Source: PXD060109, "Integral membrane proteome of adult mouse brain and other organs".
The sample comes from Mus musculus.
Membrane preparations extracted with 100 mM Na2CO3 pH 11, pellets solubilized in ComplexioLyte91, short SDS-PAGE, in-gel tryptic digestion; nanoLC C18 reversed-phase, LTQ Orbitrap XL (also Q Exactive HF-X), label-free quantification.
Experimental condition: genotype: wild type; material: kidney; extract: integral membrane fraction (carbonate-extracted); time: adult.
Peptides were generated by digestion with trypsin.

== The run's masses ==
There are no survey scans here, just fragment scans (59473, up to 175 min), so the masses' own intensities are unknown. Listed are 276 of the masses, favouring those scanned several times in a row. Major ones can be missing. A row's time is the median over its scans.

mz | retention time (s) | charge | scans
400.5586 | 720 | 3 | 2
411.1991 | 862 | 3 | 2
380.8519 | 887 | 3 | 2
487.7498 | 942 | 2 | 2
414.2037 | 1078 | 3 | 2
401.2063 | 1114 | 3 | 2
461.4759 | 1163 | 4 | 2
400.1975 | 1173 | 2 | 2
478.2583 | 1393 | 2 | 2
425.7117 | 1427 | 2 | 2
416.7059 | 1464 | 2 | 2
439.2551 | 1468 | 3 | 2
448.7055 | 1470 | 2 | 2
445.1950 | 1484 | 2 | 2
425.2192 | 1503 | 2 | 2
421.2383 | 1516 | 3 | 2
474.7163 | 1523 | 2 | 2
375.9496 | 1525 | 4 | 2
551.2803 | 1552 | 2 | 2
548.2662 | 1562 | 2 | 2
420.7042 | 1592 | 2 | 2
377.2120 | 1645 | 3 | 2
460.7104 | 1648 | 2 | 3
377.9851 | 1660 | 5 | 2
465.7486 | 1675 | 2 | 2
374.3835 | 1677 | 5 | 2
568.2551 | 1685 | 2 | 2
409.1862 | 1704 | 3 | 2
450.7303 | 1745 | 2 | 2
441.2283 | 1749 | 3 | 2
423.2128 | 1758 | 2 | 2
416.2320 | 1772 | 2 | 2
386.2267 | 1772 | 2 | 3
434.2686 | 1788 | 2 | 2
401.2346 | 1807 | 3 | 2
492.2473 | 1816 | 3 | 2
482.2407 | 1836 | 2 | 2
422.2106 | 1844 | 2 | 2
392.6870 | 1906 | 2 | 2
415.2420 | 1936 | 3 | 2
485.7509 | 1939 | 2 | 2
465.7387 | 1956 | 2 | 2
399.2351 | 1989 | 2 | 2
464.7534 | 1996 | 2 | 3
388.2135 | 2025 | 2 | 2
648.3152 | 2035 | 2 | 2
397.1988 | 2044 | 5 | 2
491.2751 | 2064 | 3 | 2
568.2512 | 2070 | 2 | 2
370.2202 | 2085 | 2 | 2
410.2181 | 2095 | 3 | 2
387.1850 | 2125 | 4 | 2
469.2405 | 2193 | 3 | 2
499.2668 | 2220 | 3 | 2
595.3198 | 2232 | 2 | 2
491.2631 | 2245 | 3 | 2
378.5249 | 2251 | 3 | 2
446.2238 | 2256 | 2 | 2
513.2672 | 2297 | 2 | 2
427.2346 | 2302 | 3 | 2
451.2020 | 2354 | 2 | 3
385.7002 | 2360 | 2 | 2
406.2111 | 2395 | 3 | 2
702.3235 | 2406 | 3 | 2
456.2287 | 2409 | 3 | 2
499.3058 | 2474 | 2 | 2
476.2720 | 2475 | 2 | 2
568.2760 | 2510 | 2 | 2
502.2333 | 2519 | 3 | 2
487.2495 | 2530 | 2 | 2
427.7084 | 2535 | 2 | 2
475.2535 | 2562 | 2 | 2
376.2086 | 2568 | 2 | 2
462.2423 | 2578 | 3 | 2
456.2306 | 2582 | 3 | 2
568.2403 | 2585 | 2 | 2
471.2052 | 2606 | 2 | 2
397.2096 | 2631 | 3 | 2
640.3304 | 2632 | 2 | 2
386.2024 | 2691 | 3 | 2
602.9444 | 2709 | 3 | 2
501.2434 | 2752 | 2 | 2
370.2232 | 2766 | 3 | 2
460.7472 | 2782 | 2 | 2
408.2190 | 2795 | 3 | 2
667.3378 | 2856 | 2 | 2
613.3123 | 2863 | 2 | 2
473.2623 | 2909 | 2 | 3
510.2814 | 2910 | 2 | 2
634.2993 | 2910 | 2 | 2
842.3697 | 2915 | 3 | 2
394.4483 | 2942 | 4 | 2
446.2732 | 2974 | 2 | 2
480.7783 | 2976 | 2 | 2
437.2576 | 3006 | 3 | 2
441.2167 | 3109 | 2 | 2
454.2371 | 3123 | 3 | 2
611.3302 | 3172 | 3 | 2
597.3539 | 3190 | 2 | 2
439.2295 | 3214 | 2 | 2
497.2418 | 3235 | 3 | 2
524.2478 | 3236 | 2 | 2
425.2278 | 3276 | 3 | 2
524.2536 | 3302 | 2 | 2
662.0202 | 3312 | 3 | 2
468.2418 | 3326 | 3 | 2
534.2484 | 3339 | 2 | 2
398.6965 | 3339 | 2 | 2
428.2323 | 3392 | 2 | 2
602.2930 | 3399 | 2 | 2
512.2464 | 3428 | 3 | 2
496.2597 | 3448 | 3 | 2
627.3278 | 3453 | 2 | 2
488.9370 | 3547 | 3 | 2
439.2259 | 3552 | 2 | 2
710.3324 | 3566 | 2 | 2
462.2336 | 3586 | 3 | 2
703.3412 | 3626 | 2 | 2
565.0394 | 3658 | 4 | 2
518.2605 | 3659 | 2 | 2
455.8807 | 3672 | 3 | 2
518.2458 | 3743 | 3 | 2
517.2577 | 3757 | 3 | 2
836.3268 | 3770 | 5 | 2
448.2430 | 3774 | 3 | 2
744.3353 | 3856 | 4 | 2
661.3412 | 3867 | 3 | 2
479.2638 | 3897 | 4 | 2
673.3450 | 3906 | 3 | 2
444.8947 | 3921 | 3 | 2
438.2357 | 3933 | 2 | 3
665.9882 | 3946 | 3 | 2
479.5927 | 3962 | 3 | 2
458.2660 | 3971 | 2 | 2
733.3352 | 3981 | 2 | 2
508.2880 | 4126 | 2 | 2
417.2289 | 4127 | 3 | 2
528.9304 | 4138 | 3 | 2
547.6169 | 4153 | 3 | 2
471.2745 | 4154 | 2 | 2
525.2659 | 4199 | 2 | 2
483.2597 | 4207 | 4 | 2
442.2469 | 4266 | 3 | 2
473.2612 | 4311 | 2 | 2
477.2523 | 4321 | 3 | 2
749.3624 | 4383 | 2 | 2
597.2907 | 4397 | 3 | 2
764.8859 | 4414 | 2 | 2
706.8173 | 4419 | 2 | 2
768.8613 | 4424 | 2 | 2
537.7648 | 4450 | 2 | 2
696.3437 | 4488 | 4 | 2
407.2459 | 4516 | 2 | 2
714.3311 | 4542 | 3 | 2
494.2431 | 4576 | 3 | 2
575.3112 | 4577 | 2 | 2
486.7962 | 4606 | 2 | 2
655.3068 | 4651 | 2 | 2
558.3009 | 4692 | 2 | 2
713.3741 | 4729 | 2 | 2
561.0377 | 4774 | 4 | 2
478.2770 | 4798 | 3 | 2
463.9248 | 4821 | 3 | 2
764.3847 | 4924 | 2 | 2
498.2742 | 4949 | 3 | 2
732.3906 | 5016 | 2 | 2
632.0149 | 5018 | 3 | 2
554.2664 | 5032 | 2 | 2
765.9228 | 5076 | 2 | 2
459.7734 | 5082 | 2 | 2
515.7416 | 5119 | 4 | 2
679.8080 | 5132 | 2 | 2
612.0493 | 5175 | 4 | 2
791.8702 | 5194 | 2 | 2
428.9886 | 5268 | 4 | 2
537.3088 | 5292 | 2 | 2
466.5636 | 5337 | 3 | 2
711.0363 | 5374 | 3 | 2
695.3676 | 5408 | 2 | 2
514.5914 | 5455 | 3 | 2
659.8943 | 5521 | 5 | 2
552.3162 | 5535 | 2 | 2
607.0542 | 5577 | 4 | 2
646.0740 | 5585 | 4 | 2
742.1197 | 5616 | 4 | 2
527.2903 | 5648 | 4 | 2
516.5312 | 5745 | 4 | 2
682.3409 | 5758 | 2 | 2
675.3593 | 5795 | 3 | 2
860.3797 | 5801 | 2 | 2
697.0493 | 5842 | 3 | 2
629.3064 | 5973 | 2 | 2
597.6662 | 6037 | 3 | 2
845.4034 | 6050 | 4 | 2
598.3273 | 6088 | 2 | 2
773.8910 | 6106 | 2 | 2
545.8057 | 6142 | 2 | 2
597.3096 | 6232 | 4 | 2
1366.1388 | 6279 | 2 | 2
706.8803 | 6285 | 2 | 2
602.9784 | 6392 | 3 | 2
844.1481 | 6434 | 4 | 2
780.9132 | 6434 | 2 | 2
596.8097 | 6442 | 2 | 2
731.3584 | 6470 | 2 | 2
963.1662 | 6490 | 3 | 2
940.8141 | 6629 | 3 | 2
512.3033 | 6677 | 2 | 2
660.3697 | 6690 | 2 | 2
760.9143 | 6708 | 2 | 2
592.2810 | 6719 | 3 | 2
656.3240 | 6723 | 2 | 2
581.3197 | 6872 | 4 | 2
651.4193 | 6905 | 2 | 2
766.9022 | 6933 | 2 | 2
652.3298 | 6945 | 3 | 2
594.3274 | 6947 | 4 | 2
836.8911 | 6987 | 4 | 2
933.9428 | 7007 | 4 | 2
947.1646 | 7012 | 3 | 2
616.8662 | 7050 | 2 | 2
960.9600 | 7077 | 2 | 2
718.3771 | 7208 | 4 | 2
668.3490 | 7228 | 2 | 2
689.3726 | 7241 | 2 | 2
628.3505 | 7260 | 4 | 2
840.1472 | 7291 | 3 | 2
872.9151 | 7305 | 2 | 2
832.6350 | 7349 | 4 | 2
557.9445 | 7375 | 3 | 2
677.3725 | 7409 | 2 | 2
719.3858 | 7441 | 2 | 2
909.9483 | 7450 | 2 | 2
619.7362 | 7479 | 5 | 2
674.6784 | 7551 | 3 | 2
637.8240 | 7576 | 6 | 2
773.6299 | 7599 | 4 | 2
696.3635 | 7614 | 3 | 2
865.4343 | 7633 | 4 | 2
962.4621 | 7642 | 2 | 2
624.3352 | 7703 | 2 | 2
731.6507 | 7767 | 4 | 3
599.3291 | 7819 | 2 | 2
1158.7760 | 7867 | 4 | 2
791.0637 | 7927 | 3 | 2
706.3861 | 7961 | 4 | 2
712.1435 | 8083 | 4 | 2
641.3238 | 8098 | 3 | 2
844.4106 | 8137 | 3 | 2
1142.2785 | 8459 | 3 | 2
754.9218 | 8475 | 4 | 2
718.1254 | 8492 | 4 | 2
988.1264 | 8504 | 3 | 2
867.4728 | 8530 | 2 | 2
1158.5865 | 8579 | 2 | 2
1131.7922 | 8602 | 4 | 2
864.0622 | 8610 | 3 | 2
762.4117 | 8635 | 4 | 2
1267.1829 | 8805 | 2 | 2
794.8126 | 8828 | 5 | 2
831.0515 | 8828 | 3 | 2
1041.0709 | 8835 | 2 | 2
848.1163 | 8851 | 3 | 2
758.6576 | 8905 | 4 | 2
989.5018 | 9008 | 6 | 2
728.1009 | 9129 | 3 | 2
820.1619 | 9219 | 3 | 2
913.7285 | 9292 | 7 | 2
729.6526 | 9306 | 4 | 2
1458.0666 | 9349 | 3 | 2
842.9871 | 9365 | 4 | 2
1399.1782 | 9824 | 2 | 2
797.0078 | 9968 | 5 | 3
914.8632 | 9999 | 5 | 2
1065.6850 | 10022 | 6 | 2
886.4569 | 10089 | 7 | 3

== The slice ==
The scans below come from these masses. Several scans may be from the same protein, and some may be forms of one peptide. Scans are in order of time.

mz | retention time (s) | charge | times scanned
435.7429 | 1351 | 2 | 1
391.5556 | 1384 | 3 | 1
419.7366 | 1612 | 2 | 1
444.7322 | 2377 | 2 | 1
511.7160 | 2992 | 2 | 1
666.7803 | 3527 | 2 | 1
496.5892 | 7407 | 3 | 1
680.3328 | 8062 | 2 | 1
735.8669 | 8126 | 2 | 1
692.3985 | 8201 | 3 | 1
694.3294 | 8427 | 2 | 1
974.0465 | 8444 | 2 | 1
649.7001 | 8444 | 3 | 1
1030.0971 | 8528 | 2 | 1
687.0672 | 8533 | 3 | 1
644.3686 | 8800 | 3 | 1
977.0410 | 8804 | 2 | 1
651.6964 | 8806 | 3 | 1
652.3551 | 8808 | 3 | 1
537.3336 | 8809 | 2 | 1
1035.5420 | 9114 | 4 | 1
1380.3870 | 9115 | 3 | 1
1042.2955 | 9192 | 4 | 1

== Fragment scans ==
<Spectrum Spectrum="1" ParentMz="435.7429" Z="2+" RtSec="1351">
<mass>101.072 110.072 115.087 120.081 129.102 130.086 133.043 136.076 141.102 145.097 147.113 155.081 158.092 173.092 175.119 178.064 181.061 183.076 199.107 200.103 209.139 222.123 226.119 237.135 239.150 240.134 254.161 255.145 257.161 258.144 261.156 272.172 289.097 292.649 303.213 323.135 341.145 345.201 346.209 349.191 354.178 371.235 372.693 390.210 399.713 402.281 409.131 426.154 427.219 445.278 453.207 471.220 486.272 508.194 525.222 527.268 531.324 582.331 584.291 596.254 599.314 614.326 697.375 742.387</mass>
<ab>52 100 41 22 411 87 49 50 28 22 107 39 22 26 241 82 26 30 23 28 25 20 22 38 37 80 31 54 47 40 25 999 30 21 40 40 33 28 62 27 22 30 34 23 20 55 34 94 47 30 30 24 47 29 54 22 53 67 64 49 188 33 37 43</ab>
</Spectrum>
Interpreted peaks: 175.119 y1 +R | 272.172 y2 +P | 614.326 y5 +NLD | 742.387 y6 +Q | 257.161 b2 +KQ | 599.314 b5 +NLD | 158.092 y1-NH3 | 254.161 y2-H2O | 255.145 y2-NH3 | 239.150 b2-H2O | 240.134 b2-NH3 | 354.178 b3-NH3 | 471.220 internal-QNLD | 101.072 Q immonium
Rank 1: KQNLDPR
Probability: 95%

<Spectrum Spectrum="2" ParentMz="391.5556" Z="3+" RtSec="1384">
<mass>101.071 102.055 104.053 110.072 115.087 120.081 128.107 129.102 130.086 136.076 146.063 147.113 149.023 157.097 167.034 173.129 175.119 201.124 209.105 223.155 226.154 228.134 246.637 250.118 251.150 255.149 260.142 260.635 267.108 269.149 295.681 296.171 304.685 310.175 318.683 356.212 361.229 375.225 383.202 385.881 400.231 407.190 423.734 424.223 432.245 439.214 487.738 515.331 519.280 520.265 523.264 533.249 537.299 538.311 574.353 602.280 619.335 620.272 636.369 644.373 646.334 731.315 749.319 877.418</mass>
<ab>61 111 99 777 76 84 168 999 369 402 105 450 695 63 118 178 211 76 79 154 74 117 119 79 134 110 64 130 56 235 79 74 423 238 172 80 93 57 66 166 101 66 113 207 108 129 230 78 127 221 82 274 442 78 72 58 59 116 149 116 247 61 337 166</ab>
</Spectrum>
Interpreted peaks: 147.113 y1 +K | 310.175 y2 +Y | 424.223 y3 +N | 400.231 b3 +KRN[Deamidated] | 269.149 b4++ +H | 636.369 b5 +V | 318.683 b5++ | 375.225 b6++ +L | 432.245 b7++ +N | 129.102 y1-H2O | 130.086 y1-NH3 | 407.190 y3-NH3 | 383.202 b3-NH3 | 519.280 b4-H2O | 520.265 b4-NH3 | 260.142 b4-H2O++ | 260.635 b4-NH3++ | 619.335 b5-NH3 | 423.734 b7-NH3++ | 385.881 parent-NH3+++ | 228.134 internal-LN | 110.072 H immonium | 136.076 Y immonium
Rank 1: KRN[Deamidated]HVLNYK
Probability: 95%

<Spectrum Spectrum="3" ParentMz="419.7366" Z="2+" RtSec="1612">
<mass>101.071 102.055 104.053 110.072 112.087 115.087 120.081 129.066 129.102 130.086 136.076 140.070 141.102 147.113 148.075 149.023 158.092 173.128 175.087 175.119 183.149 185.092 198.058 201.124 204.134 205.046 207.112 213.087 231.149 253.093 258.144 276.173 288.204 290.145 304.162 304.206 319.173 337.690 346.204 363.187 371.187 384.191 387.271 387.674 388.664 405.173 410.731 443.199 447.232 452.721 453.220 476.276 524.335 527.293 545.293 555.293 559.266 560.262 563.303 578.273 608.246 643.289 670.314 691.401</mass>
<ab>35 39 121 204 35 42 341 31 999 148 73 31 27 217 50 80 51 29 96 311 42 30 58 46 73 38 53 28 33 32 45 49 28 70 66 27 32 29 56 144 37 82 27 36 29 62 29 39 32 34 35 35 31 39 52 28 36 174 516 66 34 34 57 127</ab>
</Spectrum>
Interpreted peaks: 147.113 y1 +K | 363.187 y3 +SE | 476.276 y4 +L | 563.303 y5 +S | 691.401 y6 +K | 346.204 y6++ | 276.173 b2 +FK | 129.102 y1-H2O | 130.086 y1-NH3 | 258.144 y2-H2O | 545.293 y5-H2O | 337.690 y6-NH3++ | 410.731 parent-H2O++ | 102.055 E immonium | 120.081 F immonium
Rank 1: FKSLSEK
Probability: 98%

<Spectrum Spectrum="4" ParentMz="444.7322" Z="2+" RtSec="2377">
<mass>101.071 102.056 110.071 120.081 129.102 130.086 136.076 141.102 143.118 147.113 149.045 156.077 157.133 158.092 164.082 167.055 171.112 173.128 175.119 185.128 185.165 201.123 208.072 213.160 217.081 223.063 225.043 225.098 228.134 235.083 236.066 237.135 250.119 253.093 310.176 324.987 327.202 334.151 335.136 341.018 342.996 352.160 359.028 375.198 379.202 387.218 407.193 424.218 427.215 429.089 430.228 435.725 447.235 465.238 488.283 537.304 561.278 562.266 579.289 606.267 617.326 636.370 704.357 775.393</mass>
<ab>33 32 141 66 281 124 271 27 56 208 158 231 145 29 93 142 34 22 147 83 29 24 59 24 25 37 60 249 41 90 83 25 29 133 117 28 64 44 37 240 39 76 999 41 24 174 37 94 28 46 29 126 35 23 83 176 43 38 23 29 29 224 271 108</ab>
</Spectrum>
Compared with scan 2, the neutral mass is about 284.20 Da lighter. Shared peaks include that scan's y1, y2 and y3.
Interpreted peaks: 147.113 y1 +K | 310.176 y2 +Y | 424.218 y3 +N | 537.304 y4 +L | 636.370 y5 +V | 387.218 y6++ +H | 253.093 b2 +N[Deamidated]H | 352.160 b3 +V | 579.289 b5 +LN | 129.102 y1-H2O | 130.086 y1-NH3 | 407.193 y3-NH3 | 235.083 b2-H2O | 236.066 b2-NH3 | 334.151 b3-H2O | 335.136 b3-NH3 | 447.235 b4-H2O | 561.278 b5-H2O | 562.266 b5-NH3 | 225.098 a2 | 435.725 parent-H2O++ | 327.202 internal-VLN | 110.071 H immonium | 136.076 Y immonium
Rank 1: N[Deamidated]HVLNYK
Probability: 99%

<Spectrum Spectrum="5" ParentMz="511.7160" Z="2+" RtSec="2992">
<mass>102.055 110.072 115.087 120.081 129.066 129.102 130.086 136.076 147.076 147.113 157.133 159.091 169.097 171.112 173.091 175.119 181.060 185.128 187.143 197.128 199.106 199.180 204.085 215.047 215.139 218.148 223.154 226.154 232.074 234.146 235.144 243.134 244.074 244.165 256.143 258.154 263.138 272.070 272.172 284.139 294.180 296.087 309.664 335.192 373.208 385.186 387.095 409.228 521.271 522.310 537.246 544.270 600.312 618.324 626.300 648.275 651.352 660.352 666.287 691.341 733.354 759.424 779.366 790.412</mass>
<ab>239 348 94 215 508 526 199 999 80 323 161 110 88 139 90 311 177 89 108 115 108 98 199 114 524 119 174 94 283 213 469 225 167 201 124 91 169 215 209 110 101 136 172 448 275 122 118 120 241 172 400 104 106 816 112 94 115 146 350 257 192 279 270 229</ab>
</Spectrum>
Interpreted peaks: 147.113 y1 +K | 234.146 y2 +S | 335.192 y3 +T | 521.271 y4 +W | 618.324 y5 +P | 309.664 y5++ | 733.354 y6 +D | 129.102 y1-H2O | 130.086 y1-NH3 | 600.312 y5-H2O | 272.070 b2-H2O | 387.095 b3-H2O | 102.055 a1 | 385.186 internal-PWT | 159.091 W immonium
Rank 1: EC[Carbamidomethyl]DPWTSK
Probability: 99%

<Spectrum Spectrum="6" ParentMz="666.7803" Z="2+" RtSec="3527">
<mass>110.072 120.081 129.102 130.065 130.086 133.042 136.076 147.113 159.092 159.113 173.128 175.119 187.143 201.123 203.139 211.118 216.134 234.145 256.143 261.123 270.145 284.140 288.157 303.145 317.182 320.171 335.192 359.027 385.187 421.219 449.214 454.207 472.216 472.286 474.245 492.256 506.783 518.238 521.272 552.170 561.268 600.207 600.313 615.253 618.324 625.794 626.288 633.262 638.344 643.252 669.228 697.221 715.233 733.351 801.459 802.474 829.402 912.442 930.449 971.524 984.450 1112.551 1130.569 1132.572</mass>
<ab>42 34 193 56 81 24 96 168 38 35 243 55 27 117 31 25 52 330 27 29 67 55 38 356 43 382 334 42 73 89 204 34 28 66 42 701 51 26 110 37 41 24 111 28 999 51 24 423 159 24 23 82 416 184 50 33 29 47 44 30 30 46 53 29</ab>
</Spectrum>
Relative to scan 5, this peptide measures about 310.13 Da heavier. The peaks in common include that scan's y1, y2, y3, y4, y5 and y6.
Interpreted peaks: 147.113 y1 +K | 234.145 y2 +S | 335.192 y3 +T | 521.272 y4 +W | 618.324 y5 +P | 733.351 y6 +D | 320.171 b2 +YR | 449.214 b3 +E | 600.207 b4 +C[Trioxidation] | 715.233 b5 +D | 129.102 y1-H2O | 130.086 y1-NH3 | 216.134 y2-H2O | 317.182 y3-H2O | 600.313 y5-H2O | 303.145 b2-NH3 | 697.221 b5-H2O | 421.219 a3 | 256.143 internal-PW-CO | 284.140 internal-PW | 385.187 internal-PWT | 472.216 internal-PWTS | 552.170 internal-REC[Trioxidation]D | 136.076 Y immonium | 159.092 W immonium
Rank 1: YREC[Trioxidation]DPWTSK
Probability: 90%

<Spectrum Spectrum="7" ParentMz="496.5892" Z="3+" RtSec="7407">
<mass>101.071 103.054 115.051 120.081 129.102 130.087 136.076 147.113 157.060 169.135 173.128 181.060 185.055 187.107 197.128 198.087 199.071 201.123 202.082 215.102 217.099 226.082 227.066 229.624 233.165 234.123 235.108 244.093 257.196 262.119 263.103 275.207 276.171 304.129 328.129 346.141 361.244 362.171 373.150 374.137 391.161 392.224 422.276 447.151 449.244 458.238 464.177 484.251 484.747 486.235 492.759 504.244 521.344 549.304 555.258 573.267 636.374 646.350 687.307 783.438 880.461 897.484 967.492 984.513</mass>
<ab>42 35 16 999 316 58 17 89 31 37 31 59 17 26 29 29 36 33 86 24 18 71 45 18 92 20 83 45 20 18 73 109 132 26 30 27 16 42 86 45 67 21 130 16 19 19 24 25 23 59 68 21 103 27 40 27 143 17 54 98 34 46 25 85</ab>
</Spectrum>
Interpreted peaks: 147.113 y1 +K | 275.207 y2 +K | 422.276 y3 +F | 521.344 y4 +V | 636.374 y5 +D | 783.438 y6 +F | 392.224 y6++ | 897.484 y7 +N | 449.244 y7++ | 984.513 y8 +S | 492.759 y8++ | 549.304 y9++ +L | 244.093 b2 +QD | 391.161 b3 +F | 504.244 b4 +L | 129.102 y1-H2O | 130.087 y1-NH3 | 257.196 y2-H2O | 880.461 y7-NH3 | 967.492 y8-NH3 | 484.251 y8-NH3++ | 226.082 b2-H2O | 227.066 b2-NH3 | 373.150 b3-H2O | 374.137 b3-NH3 | 486.235 b4-H2O | 573.267 b5-H2O | 687.307 b6-H2O | 101.071 a1 | 173.128 internal-LS-CO | 187.107 internal-DV-CO | 201.123 internal-LS | 202.082 internal-SN | 215.102 internal-DV | 234.123 internal-NF-CO | 235.108 internal-DF-CO | 262.119 internal-NF | 263.103 internal-DF | 276.171 internal-FK | 362.171 internal-FDV | 464.177 internal-SNFD | 120.081 F immonium
Rank 1: QDFLSNFDVFKK
Probability: 99%

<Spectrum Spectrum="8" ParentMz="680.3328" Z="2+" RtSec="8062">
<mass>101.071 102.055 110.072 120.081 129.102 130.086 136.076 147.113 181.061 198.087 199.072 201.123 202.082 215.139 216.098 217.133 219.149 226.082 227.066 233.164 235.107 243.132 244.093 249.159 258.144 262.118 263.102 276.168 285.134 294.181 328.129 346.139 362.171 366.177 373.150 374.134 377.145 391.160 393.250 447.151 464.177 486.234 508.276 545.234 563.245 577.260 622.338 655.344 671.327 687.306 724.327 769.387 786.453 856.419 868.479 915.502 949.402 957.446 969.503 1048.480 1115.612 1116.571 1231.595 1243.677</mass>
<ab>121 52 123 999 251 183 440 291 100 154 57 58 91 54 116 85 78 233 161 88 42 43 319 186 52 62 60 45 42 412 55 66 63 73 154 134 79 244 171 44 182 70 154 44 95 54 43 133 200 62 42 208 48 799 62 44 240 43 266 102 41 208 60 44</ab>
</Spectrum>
Compared with scan 7, this peptide measures about 128.09 Da lighter. The peaks in common include that scan's b2, b3 and y1. Moved by the same mass: that scan's y3 to 294.181 (y2 here), y4 to 393.250 (y3 here), y5 to 508.276 (y4 here), y6 to 655.344 (y5 here), y7 to 769.387 (y6 here).
Interpreted peaks: 147.113 y1 +K | 294.181 y2 +F | 393.250 y3 +V | 508.276 y4 +D | 655.344 y5 +F | 769.387 y6 +N | 856.419 y7 +S | 969.503 y8 +L | 1116.571 y9 +F | 1231.595 y10 +D | 244.093 b2 +QD | 391.160 b3 +F | 129.102 y1-H2O | 130.086 y1-NH3 | 276.168 y2-H2O | 226.082 b2-H2O | 227.066 b2-NH3 | 373.150 b3-H2O | 374.134 b3-NH3 | 486.234 b4-H2O | 687.306 b6-H2O | 949.402 b8-H2O | 1048.480 b9-H2O | 101.071 a1 | 216.098 a2 | 671.327 parent-H2O++ | 201.123 internal-LS | 202.082 internal-SN | 235.107 internal-DF-CO | 262.118 internal-NF | 263.102 internal-DF | 362.171 internal-FDV | 377.145 internal-NFD | 464.177 internal-SNFD | 120.081 F immonium
Rank 1: QDFLSNFDVFK
Probability: 99%

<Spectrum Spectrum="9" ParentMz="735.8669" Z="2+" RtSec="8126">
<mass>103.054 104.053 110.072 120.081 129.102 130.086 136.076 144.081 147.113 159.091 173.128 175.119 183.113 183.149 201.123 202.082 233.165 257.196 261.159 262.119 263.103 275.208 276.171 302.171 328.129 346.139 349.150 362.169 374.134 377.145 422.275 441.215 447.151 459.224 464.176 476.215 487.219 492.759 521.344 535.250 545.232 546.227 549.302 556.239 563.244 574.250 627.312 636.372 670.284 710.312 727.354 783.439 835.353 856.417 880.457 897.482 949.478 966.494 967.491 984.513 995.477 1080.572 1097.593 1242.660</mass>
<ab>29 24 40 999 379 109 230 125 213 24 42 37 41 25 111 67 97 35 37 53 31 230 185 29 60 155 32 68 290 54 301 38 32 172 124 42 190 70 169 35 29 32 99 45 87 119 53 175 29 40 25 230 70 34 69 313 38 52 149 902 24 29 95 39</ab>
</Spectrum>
Against scan 7, the neutral mass is about 17.03 Da lighter. Shared peaks include that scan's y3, y4, y5, y6, y7, y8, y8++ and y9++. Shifted by that mass: that scan's b3 to 374.134, b4 to 487.219.
Interpreted peaks: 147.113 y1 +K | 275.208 y2 +K | 422.275 y3 +F | 521.344 y4 +V | 636.372 y5 +D | 783.439 y6 +F | 897.482 y7 +N | 984.513 y8 +S | 492.759 y8++ | 1097.593 y9 +L | 549.302 y9++ | 374.134 b3 +[Gln->pyro-Glu]-QDF | 487.219 b4 +L | 574.250 b5 +S | 129.102 y1-H2O | 130.086 y1-NH3 | 257.196 y2-H2O | 880.457 y7-NH3 | 967.491 y8-NH3 | 1080.572 y9-NH3 | 556.239 b5-H2O | 670.284 b6-H2O | 346.139 a3 | 459.224 a4 | 727.354 parent-NH3++ | 173.128 internal-LS-CO | 183.113 internal-LS-H2O | 201.123 internal-LS | 202.082 internal-SN | 233.165 internal-FL-CO | 261.159 internal-FL | 262.119 internal-NF | 263.103 internal-DF | 276.171 internal-FK | 349.150 internal-SNF | 362.169 internal-FDV | 377.145 internal-NFD | 464.176 internal-SNFD | 476.215 internal-NFDV | 120.081 F immonium
Rank 1: [Gln->pyro-Glu]-QDFLSNFDVFKK
Probability: 99%

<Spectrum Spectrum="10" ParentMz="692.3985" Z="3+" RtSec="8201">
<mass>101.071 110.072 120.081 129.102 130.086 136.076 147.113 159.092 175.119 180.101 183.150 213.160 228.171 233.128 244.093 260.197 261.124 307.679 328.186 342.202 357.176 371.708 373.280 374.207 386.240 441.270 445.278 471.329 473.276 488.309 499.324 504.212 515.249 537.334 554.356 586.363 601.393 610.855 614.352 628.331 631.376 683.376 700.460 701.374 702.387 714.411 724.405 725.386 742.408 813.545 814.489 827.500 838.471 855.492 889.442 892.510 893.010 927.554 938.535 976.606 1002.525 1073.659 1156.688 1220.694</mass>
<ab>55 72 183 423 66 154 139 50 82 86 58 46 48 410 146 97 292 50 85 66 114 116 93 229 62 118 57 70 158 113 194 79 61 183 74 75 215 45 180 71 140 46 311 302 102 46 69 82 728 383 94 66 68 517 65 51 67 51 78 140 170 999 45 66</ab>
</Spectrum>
Interpreted peaks: 147.113 y1 +K | 260.197 y2 +L | 373.280 y3 +I | 488.309 y4 +D | 601.393 y5 +L | 700.460 y6 +V | 813.545 y7 +L | 976.606 y8 +Y | 1073.659 y9 +P | 537.334 y9++ | 1220.694 y10 +M[Oxidation] | 610.855 y10++ | 228.171 b2 +KV | 386.240 b4 +SA | 499.324 b5 +I | 614.352 b6 +D | 307.679 b6++ | 742.408 b7 +Q | 371.708 b7++ | 855.492 b8 +L | 1002.525 b9 +M[Oxidation] | 129.102 y1-H2O | 130.086 y1-NH3 | 724.405 b7-H2O | 725.386 b7-NH3 | 838.471 b8-NH3 | 938.535 b9-CH4SO | 471.329 a5 | 714.411 a7 | 827.500 a8 | 213.160 internal-LV | 233.128 internal-PY-CO | 244.093 internal-DQ | 261.124 internal-PY | 328.186 internal-VLD | 342.202 internal-LDI | 357.176 internal-IDQ | 374.207 internal-PYL | 441.270 internal-LVLD | 473.276 internal-PYLV | 504.212 internal-DQLM[Oxidation] | 586.363 internal-PYLVL | 101.071 Q immonium | 136.076 Y immonium
Rank 1: KVSAIDQLM[Oxidation]PYLVLDILK
Probability: 99%

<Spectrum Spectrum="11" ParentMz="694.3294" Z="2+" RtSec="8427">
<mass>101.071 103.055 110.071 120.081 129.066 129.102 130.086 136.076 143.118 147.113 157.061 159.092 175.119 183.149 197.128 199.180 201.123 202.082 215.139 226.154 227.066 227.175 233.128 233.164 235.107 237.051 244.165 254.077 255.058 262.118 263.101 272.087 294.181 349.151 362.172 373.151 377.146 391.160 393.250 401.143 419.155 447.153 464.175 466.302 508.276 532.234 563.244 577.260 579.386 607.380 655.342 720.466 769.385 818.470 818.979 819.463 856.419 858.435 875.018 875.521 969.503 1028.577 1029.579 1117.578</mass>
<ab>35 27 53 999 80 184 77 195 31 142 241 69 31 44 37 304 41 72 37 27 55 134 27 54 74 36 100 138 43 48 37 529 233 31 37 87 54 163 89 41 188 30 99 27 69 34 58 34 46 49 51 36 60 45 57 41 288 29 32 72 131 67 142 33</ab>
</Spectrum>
Against scan 8, this peptide measures about 27.99 Da heavier. Shared peaks include that scan's y1, y2, y3, y4, y5, y6, y7 and y8. Moved by the same mass: that scan's b2 to 272.087, b3 to 419.155.
Interpreted peaks: 147.113 y1 +K | 294.181 y2 +F | 393.250 y3 +V | 508.276 y4 +D | 655.342 y5 +F | 769.385 y6 +N | 856.419 y7 +S | 969.503 y8 +L | 157.061 b1 +[Formyl]-Q | 272.087 b2 +D | 419.155 b3 +F | 532.234 b4 +L | 129.102 y1-H2O | 130.086 y1-NH3 | 254.077 b2-H2O | 255.058 b2-NH3 | 401.143 b3-H2O | 129.066 a1 | 391.160 a3 | 201.123 internal-LS | 202.082 internal-SN | 235.107 internal-DF-CO | 262.118 internal-NF | 263.101 internal-DF | 349.151 internal-SNF | 362.172 internal-FDV | 377.146 internal-NFD | 464.175 internal-SNFD | 101.071 Q immonium | 120.081 F immonium
Rank 1: [Formyl]-QDFLSNFDVFK
Probability: 90%

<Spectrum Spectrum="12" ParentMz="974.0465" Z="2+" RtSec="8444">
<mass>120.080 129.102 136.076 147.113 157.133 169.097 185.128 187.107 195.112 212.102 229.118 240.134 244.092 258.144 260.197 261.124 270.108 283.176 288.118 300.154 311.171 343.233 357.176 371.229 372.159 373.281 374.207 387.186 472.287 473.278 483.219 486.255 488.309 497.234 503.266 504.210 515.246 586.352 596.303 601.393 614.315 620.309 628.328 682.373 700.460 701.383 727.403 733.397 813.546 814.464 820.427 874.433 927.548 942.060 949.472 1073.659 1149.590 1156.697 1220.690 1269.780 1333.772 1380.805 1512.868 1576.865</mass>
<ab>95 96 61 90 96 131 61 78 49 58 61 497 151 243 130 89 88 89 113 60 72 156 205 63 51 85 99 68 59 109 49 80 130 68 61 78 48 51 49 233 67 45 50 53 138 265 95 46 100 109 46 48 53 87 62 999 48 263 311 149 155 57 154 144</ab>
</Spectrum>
Against scan 10, the neutral mass is about 128.10 Da lighter. Shared peaks include scan 10's y2, y3, y4, y5, y6, y7, y9 and y10. Shifted by that mass: scan 10's b4 to 258.144 (b3 here), b5 to 371.229 (b4 here), b6 to 486.255 (b5 here), b7 to 614.315 (b6 here), b8 to 727.403 (b7 here).
Interpreted peaks: 147.113 y1 +K | 260.197 y2 +L | 373.281 y3 +I | 488.309 y4 +D | 601.393 y5 +L | 700.460 y6 +V | 813.546 y7 +L | 1073.659 y9 +PY | 1220.690 y10 +M[Oxidation] | 1333.772 y11 +L | 1576.865 y13 +DQ | 187.107 b2 +VS | 258.144 b3 +A | 371.229 b4 +I | 486.255 b5 +D | 614.315 b6 +Q | 727.403 b7 +L | 874.433 b8 +M[Oxidation] | 129.102 y1-H2O | 1156.697 y10-CH4SO | 1269.780 y11-CH4SO | 1512.868 y13-CH4SO | 169.097 b2-H2O | 240.134 b3-H2O | 596.303 b6-H2O | 343.233 a4 | 157.133 internal-AI-CO | 185.128 internal-AI | 229.118 internal-ID | 244.092 internal-DQ | 261.124 internal-LM[Oxidation] | 300.154 internal-AID | 357.176 internal-IDQ | 374.207 internal-PYL | 387.186 internal-SAID | 473.278 internal-PYLV | 504.210 internal-DQLM[Oxidation] | 701.383 internal-PYLVLD | 136.076 Y immonium
Rank 1: VSAIDQLM[Oxidation]PYLVLDILK
Probability: 99%

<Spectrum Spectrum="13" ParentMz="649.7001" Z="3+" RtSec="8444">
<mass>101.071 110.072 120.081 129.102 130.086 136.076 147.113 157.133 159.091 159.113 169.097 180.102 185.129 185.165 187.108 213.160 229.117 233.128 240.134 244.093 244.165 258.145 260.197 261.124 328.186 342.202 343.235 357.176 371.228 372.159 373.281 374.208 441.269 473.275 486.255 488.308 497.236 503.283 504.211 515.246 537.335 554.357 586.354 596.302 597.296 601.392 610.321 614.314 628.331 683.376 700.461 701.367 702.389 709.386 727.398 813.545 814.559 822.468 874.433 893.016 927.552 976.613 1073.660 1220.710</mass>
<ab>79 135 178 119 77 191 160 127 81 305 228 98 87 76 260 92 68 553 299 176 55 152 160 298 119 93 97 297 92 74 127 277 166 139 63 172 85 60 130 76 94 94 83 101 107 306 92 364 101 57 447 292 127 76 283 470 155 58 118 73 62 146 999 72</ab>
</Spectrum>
Same neutral mass as scan 12, in a different charge state and at about the same time. Shared peaks include scan 12's y1, y2, y3, y4, y5, y6, y7 and y9.
Interpreted peaks: 147.113 y1 +K | 260.197 y2 +L | 373.281 y3 +I | 488.308 y4 +D | 601.392 y5 +L | 700.461 y6 +V | 813.545 y7 +L | 976.613 y8 +Y | 1073.660 y9 +P | 537.335 y9++ | 187.108 b2 +VS | 258.145 b3 +A | 371.228 b4 +I | 486.255 b5 +D | 614.314 b6 +Q | 727.398 b7 +L | 874.433 b8 +M[Oxidation] | 129.102 y1-H2O | 130.086 y1-NH3 | 169.097 b2-H2O | 240.134 b3-H2O | 596.302 b6-H2O | 709.386 b7-H2O | 159.113 a2 | 343.235 a4 | 157.133 internal-AI-CO | 185.129 internal-AI | 185.165 internal-LV-CO | 213.160 internal-LV | 229.117 internal-ID | 233.128 internal-PY-CO | 244.093 internal-DQ | 261.124 internal-PY | 328.186 internal-VLD | 342.202 internal-LDI | 357.176 internal-IDQ | 374.208 internal-PYL | 441.269 internal-LVLD | 473.275 internal-PYLV | 504.211 internal-DQLM[Oxidation] | 101.071 Q immonium | 136.076 Y immonium
Rank 1: VSAIDQLM[Oxidation]PYLVLDILK
Probability: 99%

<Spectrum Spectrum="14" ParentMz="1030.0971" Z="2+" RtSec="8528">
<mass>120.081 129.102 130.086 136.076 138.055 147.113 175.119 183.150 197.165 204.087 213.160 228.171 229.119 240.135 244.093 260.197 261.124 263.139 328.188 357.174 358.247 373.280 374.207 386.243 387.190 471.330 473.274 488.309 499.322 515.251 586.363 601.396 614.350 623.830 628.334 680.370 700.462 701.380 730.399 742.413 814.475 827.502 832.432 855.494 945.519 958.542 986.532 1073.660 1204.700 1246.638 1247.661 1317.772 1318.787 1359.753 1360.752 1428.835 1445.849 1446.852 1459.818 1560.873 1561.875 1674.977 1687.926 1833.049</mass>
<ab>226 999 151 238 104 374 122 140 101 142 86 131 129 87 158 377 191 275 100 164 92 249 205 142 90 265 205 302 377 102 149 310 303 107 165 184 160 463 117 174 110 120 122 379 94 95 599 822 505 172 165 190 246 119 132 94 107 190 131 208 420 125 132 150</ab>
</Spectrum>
Against scan 10, the neutral mass is about 15.99 Da lighter. Recurring here: that scan's b8, y1, y2, y3, y4, y5, y6 and y9. Shifted by that mass: scan 10's b9 to 986.532, y10 to 1204.700.
Interpreted peaks: 147.113 y1 +K | 260.197 y2 +L | 373.280 y3 +I | 488.309 y4 +D | 601.396 y5 +L | 700.462 y6 +V | 1073.660 y9 +PYL | 1204.700 y10 +M | 1317.772 y11 +L | 1445.849 y12 +Q | 1560.873 y13 +D | 228.171 b2 +KV | 386.243 b4 +SA | 499.322 b5 +I | 614.350 b6 +D | 742.413 b7 +Q | 855.494 b8 +L | 986.532 b9 +M | 1246.638 b11 +PY | 623.830 b11++ | 1359.753 b12 +L | 680.370 b12++ | 129.102 y1-H2O | 130.086 y1-NH3 | 1428.835 y12-NH3 | 358.247 a4 | 471.330 a5 | 827.502 a8 | 958.542 a9 | 213.160 internal-LV | 229.119 internal-ID | 244.093 internal-DQ | 261.124 internal-PY | 328.188 internal-VLD | 357.174 internal-IDQ | 374.207 internal-PYL | 387.190 internal-SAID | 473.274 internal-PYLV | 586.363 internal-PYLVL | 136.076 Y immonium | 1318.787 y11 M+1 | 1360.752 b12 M+1
Rank 1: KVSAIDQLMPYLVLDILK
Probability: 99%

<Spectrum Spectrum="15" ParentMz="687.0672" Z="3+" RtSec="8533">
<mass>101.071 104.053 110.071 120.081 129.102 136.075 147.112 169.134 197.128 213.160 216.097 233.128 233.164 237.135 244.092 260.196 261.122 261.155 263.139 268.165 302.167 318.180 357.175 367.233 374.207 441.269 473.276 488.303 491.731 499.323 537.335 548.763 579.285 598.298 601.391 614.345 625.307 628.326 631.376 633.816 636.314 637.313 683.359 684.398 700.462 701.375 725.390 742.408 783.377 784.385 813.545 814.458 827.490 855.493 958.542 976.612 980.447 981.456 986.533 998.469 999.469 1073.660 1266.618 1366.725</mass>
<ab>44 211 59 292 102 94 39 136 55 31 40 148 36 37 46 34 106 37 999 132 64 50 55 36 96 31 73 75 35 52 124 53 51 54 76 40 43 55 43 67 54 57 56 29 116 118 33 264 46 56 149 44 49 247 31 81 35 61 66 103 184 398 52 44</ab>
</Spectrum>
Same neutral mass as scan 14, in a different charge state and at about the same time. Recurring here: scan 14's b8, b9, y1, y2, y4, y5, y6 and y9.
Interpreted peaks: 147.112 y1 +K | 260.196 y2 +L | 488.303 y4 +DI | 601.391 y5 +L | 700.462 y6 +V | 813.545 y7 +L | 976.612 y8 +Y | 1073.660 y9 +P | 537.335 y9++ | 499.323 b5 | 614.345 b6 +D | 742.408 b7 +Q | 855.493 b8 +L | 986.533 b9 +M | 129.102 y1-H2O | 725.390 b7-NH3 | 958.542 a9 | 357.175 internal-IDQ | 374.207 internal-PYL | 441.269 internal-LVLD | 473.276 internal-PYLV | 101.071 Q immonium | 104.053 M immonium | 136.075 Y immonium
Rank 1: KVSAIDQLMPYLVLDILK
Probability: 99%

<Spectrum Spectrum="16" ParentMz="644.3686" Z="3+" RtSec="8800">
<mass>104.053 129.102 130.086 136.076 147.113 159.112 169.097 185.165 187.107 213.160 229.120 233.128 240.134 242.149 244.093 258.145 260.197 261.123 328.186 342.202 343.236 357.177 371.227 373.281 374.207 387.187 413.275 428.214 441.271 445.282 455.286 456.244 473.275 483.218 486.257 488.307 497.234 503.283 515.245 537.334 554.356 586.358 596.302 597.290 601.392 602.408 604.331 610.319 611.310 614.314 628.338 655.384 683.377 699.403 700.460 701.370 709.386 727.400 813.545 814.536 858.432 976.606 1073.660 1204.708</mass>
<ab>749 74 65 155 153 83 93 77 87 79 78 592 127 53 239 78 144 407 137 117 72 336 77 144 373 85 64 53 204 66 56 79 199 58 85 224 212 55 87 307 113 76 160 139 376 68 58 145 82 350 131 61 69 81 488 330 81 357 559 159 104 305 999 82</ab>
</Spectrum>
Against scan 12, the neutral mass is about 15.99 Da lighter. Shared peaks include that scan's y1, y2, y3, y4, y5, y6, y7 and y9. Moved by the same mass: that scan's b8 to 858.432, y10 to 1204.708.
Interpreted peaks: 147.113 y1 +K | 260.197 y2 +L | 373.281 y3 +I | 488.307 y4 +D | 601.392 y5 +L | 700.460 y6 +V | 813.545 y7 +L | 976.606 y8 +Y | 1073.660 y9 +P | 537.334 y9++ | 1204.708 y10 +M | 187.107 b2 +VS | 258.145 b3 +A | 371.227 b4 +I | 486.257 b5 +D | 614.314 b6 +Q | 727.400 b7 +L | 858.432 b8 +M | 129.102 y1-H2O | 130.086 y1-NH3 | 169.097 b2-H2O | 240.134 b3-H2O | 596.302 b6-H2O | 597.290 b6-NH3 | 709.386 b7-H2O | 159.112 a2 | 343.236 a4 | 699.403 a7 | 185.165 internal-LV-CO | 213.160 internal-LV | 229.120 internal-ID | 233.128 internal-PY-CO | 242.149 internal-QL | 244.093 internal-DQ | 261.123 internal-PY | 328.186 internal-VLD | 342.202 internal-LDI | 357.177 internal-IDQ | 374.207 internal-PYL | 387.187 internal-SAID | 428.214 internal-AIDQ | 441.271 internal-LVLD | 455.286 internal-LDIL | 473.275 internal-PYLV | 586.358 internal-PYLVL | 104.053 M immonium | 136.076 Y immonium
Rank 1: VSAIDQLMPYLVLDILK
Probability: 99%

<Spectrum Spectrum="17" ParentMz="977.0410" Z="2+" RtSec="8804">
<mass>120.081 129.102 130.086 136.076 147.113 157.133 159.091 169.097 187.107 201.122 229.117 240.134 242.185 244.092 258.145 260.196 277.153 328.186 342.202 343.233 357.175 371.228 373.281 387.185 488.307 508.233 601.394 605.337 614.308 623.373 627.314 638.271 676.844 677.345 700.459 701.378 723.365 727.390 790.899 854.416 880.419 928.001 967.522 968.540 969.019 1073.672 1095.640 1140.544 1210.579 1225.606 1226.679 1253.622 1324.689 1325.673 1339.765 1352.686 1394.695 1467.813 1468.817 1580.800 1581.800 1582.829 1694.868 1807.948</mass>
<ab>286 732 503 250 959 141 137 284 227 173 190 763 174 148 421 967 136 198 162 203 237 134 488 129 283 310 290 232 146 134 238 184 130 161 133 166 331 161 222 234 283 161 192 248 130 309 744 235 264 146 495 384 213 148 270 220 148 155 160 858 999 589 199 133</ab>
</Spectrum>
Interpreted peaks: nothing assigned
Rank 1: not identified

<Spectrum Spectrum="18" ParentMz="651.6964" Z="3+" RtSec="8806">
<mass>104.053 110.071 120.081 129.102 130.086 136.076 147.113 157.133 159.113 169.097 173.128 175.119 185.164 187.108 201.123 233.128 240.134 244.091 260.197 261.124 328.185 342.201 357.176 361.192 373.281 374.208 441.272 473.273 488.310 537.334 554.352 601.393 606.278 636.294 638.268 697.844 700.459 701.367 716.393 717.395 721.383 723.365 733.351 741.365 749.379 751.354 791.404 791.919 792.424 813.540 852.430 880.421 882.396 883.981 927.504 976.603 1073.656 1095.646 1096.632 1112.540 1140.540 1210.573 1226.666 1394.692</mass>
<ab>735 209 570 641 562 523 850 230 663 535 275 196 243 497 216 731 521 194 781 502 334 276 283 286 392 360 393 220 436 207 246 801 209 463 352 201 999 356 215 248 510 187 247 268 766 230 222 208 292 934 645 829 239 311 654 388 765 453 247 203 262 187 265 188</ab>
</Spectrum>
Compared with scan 16, the neutral mass is about 21.98 Da heavier. Recurring here: scan 16's y3, y4, y5, y6, y7, y8, y9 and y9++. Moved by the same mass: scan 16's b6 to 636.294, b7 to 749.379, b8 to 880.421.
Interpreted peaks: 147.113 y1 +K | 260.197 y2 +L | 373.281 y3 +I | 488.310 y4 +D | 601.393 y5 +L | 700.459 y6 +V | 813.540 y7 +L | 976.603 y8 +Y | 1073.656 y9 +P | 537.334 y9++ | 883.981 y15++ | 927.504 y16++ +S | 187.108 b2 +VS | 636.294 b6 | 749.379 b7 +L | 880.421 b8 +M | 1140.540 b10 +PY | 129.102 y1-H2O | 130.086 y1-NH3 | 169.097 b2-H2O | 240.134 b3-H2O | 159.113 a2 | 721.383 a7 | 852.430 a8 | 1112.540 a10 | 233.128 internal-PY-CO | 261.124 internal-PY | 328.185 internal-VLD | 342.201 internal-LDI | 374.208 internal-PYL | 441.272 internal-LVLD | 473.273 internal-PYLV | 104.053 M immonium | 136.076 Y immonium
Rank 1: VSAIDQLMPYLVLDILK, carrying a sodium ion in place of a proton (+21.982 Da) at an undetermined site
Probability: 90%

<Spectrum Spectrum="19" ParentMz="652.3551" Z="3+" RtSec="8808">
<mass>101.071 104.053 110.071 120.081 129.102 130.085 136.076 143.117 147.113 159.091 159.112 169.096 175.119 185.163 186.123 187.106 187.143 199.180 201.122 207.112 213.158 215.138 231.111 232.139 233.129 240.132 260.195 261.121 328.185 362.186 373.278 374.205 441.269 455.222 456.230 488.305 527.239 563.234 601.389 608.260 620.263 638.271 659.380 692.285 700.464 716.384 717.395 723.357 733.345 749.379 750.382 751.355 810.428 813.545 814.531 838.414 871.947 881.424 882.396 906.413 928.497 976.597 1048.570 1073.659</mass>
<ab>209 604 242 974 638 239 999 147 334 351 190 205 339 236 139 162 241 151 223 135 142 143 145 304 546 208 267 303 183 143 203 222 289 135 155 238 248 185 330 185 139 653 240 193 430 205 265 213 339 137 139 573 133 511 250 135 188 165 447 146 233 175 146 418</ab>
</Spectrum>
Relative to scan 16, this peptide measures about 23.96 Da heavier. Recurring here: scan 16's y2, y3, y4, y5, y6, y7, y8 and y9. Moved by the same mass: that scan's b6 to 638.271, b7 to 751.355, b8 to 882.396.
Interpreted peaks: 147.113 y1 +K | 260.195 y2 +L | 373.278 y3 +I | 187.143 y3++ | 488.305 y4 +D | 601.389 y5 +L | 700.464 y6 +V | 813.545 y7 +L | 976.597 y8 +Y | 1073.659 y9 +P | 928.497 y16++ | 187.106 b2 +VS | 638.271 b6 | 751.355 b7 +L | 882.396 b8 +M | 129.102 y1-H2O | 130.085 y1-NH3 | 169.096 b2-H2O | 240.132 b3-H2O | 620.263 b6-H2O | 733.345 b7-H2O | 159.112 a2 | 723.357 a7 | 185.163 internal-LV-CO | 213.158 internal-LV | 233.129 internal-PY-CO | 261.121 internal-PY | 328.185 internal-VLD | 374.205 internal-PYL | 441.269 internal-LVLD | 101.071 Q immonium | 104.053 M immonium | 136.076 Y immonium
Rank 1: VSAIDQLMPYLVLDILK, carrying an aluminium ion in place of three protons (+23.958 Da) at an undetermined site
Probability: 90%

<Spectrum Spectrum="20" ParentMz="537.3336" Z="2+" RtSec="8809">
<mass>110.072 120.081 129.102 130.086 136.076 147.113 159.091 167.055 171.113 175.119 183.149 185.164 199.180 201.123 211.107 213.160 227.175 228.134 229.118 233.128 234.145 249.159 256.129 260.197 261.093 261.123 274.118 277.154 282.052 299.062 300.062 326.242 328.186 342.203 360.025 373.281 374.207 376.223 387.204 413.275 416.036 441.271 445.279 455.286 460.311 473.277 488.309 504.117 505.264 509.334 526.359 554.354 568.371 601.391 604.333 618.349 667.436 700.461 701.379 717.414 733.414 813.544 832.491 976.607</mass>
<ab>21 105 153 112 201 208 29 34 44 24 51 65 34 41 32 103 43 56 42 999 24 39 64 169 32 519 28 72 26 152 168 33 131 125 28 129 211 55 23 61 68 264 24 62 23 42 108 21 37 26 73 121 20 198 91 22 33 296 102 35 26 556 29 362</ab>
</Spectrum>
Against scan 16, this peptide measures about 857.43 Da lighter. The peaks in common include that scan's y1, y2, y3, y4, y5, y6, y7 and y8.
Interpreted peaks: 147.113 y1 +K | 260.197 y2 +L | 373.281 y3 +I | 488.309 y4 +D | 601.391 y5 +L | 700.461 y6 +V | 813.544 y7 +L | 976.607 y8 +Y | 261.123 b2 +PY | 374.207 b3 +L | 473.277 b4 +V | 129.102 y1-H2O | 130.086 y1-NH3 | 233.128 a2 | 445.279 a4 | 185.164 internal-LV-CO | 199.180 internal-IL-CO | 201.123 internal-LD-CO | 213.160 internal-LV | 227.175 internal-IL | 229.118 internal-LD | 249.159 internal-YL-CO | 277.154 internal-YL | 326.242 internal-LVL | 328.186 internal-VLD | 342.203 internal-LDI | 376.223 internal-YLV | 441.271 internal-LVLD | 455.286 internal-LDIL | 136.076 Y immonium
Rank 1: PYLVLDILK
Probability: 99%

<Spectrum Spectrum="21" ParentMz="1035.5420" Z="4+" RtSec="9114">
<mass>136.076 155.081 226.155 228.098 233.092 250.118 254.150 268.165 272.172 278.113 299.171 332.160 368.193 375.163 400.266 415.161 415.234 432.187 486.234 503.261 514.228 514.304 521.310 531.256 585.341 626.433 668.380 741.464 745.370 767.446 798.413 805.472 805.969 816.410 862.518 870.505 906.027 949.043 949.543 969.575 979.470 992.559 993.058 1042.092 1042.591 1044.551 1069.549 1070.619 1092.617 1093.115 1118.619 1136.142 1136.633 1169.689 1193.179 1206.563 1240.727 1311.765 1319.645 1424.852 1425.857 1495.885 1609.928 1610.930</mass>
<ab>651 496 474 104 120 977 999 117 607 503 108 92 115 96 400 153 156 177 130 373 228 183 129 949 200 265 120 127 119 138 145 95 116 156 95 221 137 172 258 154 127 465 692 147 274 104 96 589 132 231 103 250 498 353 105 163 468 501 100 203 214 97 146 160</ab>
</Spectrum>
Interpreted peaks: 272.172 y2 +PR | 400.266 y3 +K | 626.433 y5 +LI | 741.464 y6 +D | 870.505 y7 +E | 969.575 y8 +V | 1070.619 y9 +T | 1169.689 y10 +V | 1240.727 y11 +A | 1311.765 y12 +A | 1424.852 y13 +L | 1495.885 y14 +A | 1609.928 y15 +N | 805.472 y15++ | 949.043 y18++ +SSI | 992.559 y19++ +S | 1042.092 y20++ +V | 1092.617 y21++ +T | 1136.142 y22++ +S | 278.113 b2 +NY | 375.163 b3 +P | 432.187 b4 +G | 531.256 b5 +V | 798.413 b8 +PGL | 1044.551 b10 +FV | 415.161 b4-NH3 | 514.228 b5-NH3 | 250.118 a2 | 503.261 a5 | 155.081 internal-PG | 226.155 internal-KP | 254.150 internal-PGV | 268.165 internal-PGL | 299.171 internal-INA | 415.234 internal-PGLF | 514.304 internal-PGLFV | 521.310 internal-PGVPGL | 585.341 internal-PGLFVA | 136.076 Y immonium | 805.969 y15++ M+1 | 949.543 y18++ M+1 | 993.058 y19++ M+1 | 1042.591 y20++ M+1 | 1093.115 y21++ M+1 | 1425.857 y13 M+1 | 1610.930 y15 M+1
Rank 1: NYPGVPGLFVAC[Carbamidomethyl]AYSGTLSTVSSSINALAAVTVEDLIKPR selected as M+1
Probability: 80%

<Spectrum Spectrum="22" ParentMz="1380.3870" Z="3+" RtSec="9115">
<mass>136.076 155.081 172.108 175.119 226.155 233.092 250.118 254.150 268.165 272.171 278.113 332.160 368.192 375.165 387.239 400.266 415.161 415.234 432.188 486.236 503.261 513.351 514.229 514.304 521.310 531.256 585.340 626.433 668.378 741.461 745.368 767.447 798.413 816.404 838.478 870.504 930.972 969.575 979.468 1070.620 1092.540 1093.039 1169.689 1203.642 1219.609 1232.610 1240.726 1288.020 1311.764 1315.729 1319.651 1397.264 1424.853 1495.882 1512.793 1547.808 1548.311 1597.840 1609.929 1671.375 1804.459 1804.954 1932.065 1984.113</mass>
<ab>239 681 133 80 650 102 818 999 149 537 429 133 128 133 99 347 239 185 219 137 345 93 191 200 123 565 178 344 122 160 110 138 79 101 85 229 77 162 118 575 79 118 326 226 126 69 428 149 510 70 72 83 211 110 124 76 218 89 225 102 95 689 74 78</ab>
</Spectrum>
Interpreted peaks: 175.119 y1 +R | 272.171 y2 +P | 400.266 y3 +K | 513.351 y4 +I | 626.433 y5 +L | 741.461 y6 +D | 870.504 y7 +E | 969.575 y8 +V | 1070.620 y9 +T | 1169.689 y10 +V | 1240.726 y11 +A | 1311.764 y12 +A | 1424.853 y13 +L | 1495.882 y14 +A | 1512.793 y29++ | 1548.311 y30++ +A | 1597.840 y31++ +V | 1671.375 y32++ +F | 1804.954 y35++ +PGL | 1288.020 y38+++ +PGV | 278.113 b2 +NY | 375.165 b3 +P | 432.188 b4 +G | 531.256 b5 +V | 798.413 b8 +PGL | 415.161 b4-NH3 | 514.229 b5-NH3 | 250.118 a2 | 503.261 a5 | 155.081 internal-PG | 226.155 internal-KP | 254.150 internal-PGV | 268.165 internal-PGL | 415.234 internal-PGLF | 514.304 internal-PGLFV | 521.310 internal-PGVPGL | 585.340 internal-PGLFVA | 136.076 Y immonium
Rank 1: NYPGVPGLFVAC[Carbamidomethyl]AYSGTLSTVSSSIN[Deamidated]ALAAVTVEDLIKPR
Probability: 80%
Other candidates: NYPGVPGLFVAC[Carbamidomethyl]AYSGTLSTVSSSINALAAVTVEDLIKPR selected as M+1, probability 5%

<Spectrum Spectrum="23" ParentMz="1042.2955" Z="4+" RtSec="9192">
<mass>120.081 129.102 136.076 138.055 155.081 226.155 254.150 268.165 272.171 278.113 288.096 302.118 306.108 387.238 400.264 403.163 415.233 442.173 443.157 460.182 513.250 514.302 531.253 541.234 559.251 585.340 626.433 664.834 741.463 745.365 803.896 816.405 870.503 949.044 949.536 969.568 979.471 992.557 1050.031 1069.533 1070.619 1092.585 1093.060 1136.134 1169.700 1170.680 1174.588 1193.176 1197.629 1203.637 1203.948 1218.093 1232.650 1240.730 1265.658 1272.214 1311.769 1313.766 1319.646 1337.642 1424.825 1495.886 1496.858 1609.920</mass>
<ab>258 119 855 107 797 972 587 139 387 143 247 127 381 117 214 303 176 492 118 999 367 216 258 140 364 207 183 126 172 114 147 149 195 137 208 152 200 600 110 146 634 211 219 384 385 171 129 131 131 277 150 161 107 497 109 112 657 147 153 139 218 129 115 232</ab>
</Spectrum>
Interpreted peaks: 272.171 y2 +PR | 400.264 y3 +K | 626.433 y5 +LI | 741.463 y6 +D | 870.503 y7 +E | 969.568 y8 +V | 1070.619 y9 +T | 1169.700 y10 +V | 585.340 y10++ | 1240.730 y11 +A | 1311.769 y12 +A | 1424.825 y13 +L | 1495.886 y14 +A | 1609.920 y15 +N | 949.044 y18++ +SSI | 992.557 y19++ +S | 1136.134 y22++ +STV | 306.108 b2 +[Formyl]-NY | 403.163 b3 +P | 460.182 b4 +G | 559.251 b5 +V | 288.096 b2-H2O | 442.173 b4-H2O | 443.157 b4-NH3 | 541.234 b5-H2O | 278.113 a2 | 531.253 a5 | 155.081 internal-PG | 226.155 internal-KP | 254.150 internal-PGV | 268.165 internal-PGL | 415.233 internal-PGLF | 514.302 internal-PGLFV | 120.081 F immonium | 136.076 Y immonium
Rank 1: [Formyl]-NYPGVPGLFVAC[Carbamidomethyl]AYSGTLSTVSSSINALAAVTVEDLIKPR
Probability: 85%

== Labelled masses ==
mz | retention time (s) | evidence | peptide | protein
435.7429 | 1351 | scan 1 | KQNLDPR | Slc5a8
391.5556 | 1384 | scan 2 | KRN[Deamidated]HVLNYK | Slc5a8
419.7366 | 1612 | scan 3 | FKSLSEK | Slc5a8
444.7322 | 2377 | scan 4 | N[Deamidated]HVLNYK | Slc5a8
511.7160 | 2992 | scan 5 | EC[Carbamidomethyl]DPWTSK | Slc5a8
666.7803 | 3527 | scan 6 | YREC[Trioxidation]DPWTSK | Slc5a8
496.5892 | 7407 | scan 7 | QDFLSNFDVFKK | Slc5a8
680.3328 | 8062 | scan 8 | QDFLSNFDVFK | Slc5a8
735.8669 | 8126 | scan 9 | [Gln->pyro-Glu]-QDFLSNFDVFKK | Slc5a8
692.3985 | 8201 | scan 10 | KVSAIDQLM[Oxidation]PYLVLDILK | Slc5a8
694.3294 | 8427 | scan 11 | [Formyl]-QDFLSNFDVFK | Slc5a8
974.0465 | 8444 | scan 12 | VSAIDQLM[Oxidation]PYLVLDILK | Slc5a8
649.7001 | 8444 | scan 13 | VSAIDQLM[Oxidation]PYLVLDILK | Slc5a8
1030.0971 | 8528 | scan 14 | KVSAIDQLMPYLVLDILK | Slc5a8
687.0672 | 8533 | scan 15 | KVSAIDQLMPYLVLDILK | Slc5a8
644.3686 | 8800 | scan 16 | VSAIDQLMPYLVLDILK | Slc5a8
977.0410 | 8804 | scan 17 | unknown | -
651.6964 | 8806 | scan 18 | VSAIDQLMPYLVLDILK with a sodium ion in place of a proton (+21.982 Da) (unlocalised) | Slc5a8
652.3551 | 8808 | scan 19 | VSAIDQLMPYLVLDILK, carrying an aluminium ion in place of three protons (+23.958 Da) at an undetermined site | Slc5a8
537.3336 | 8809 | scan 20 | PYLVLDILK | Slc5a8
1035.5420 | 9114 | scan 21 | NYPGVPGLFVAC[Carbamidomethyl]AYSGTLSTVSSSINALAAVTVEDLIKPR selected as M+1 (uncertain) | Slc5a8, if the peptide is right
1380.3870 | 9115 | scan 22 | NYPGVPGLFVAC[Carbamidomethyl]AYSGTLSTVSSSIN[Deamidated]ALAAVTVEDLIKPR (uncertain) | Slc5a8
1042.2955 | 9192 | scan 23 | [Formyl]-NYPGVPGLFVAC[Carbamidomethyl]AYSGTLSTVSSSINALAAVTVEDLIKPR | Slc5a8

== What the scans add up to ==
- Scans 1, 2, 3, 4, 5, 6, 7, 8, 9, 10, 11, 12, 13, 14, 15, 16, 18, 19, 20, 22 and 23: 12 peptides of Sodium-coupled monocarboxylate transporter 1 (Slc5a8, Q8BYF6). These scans cover residues 305-379, 547-553 and 559-578 of its 611 residues. Scan 21 may belong here too.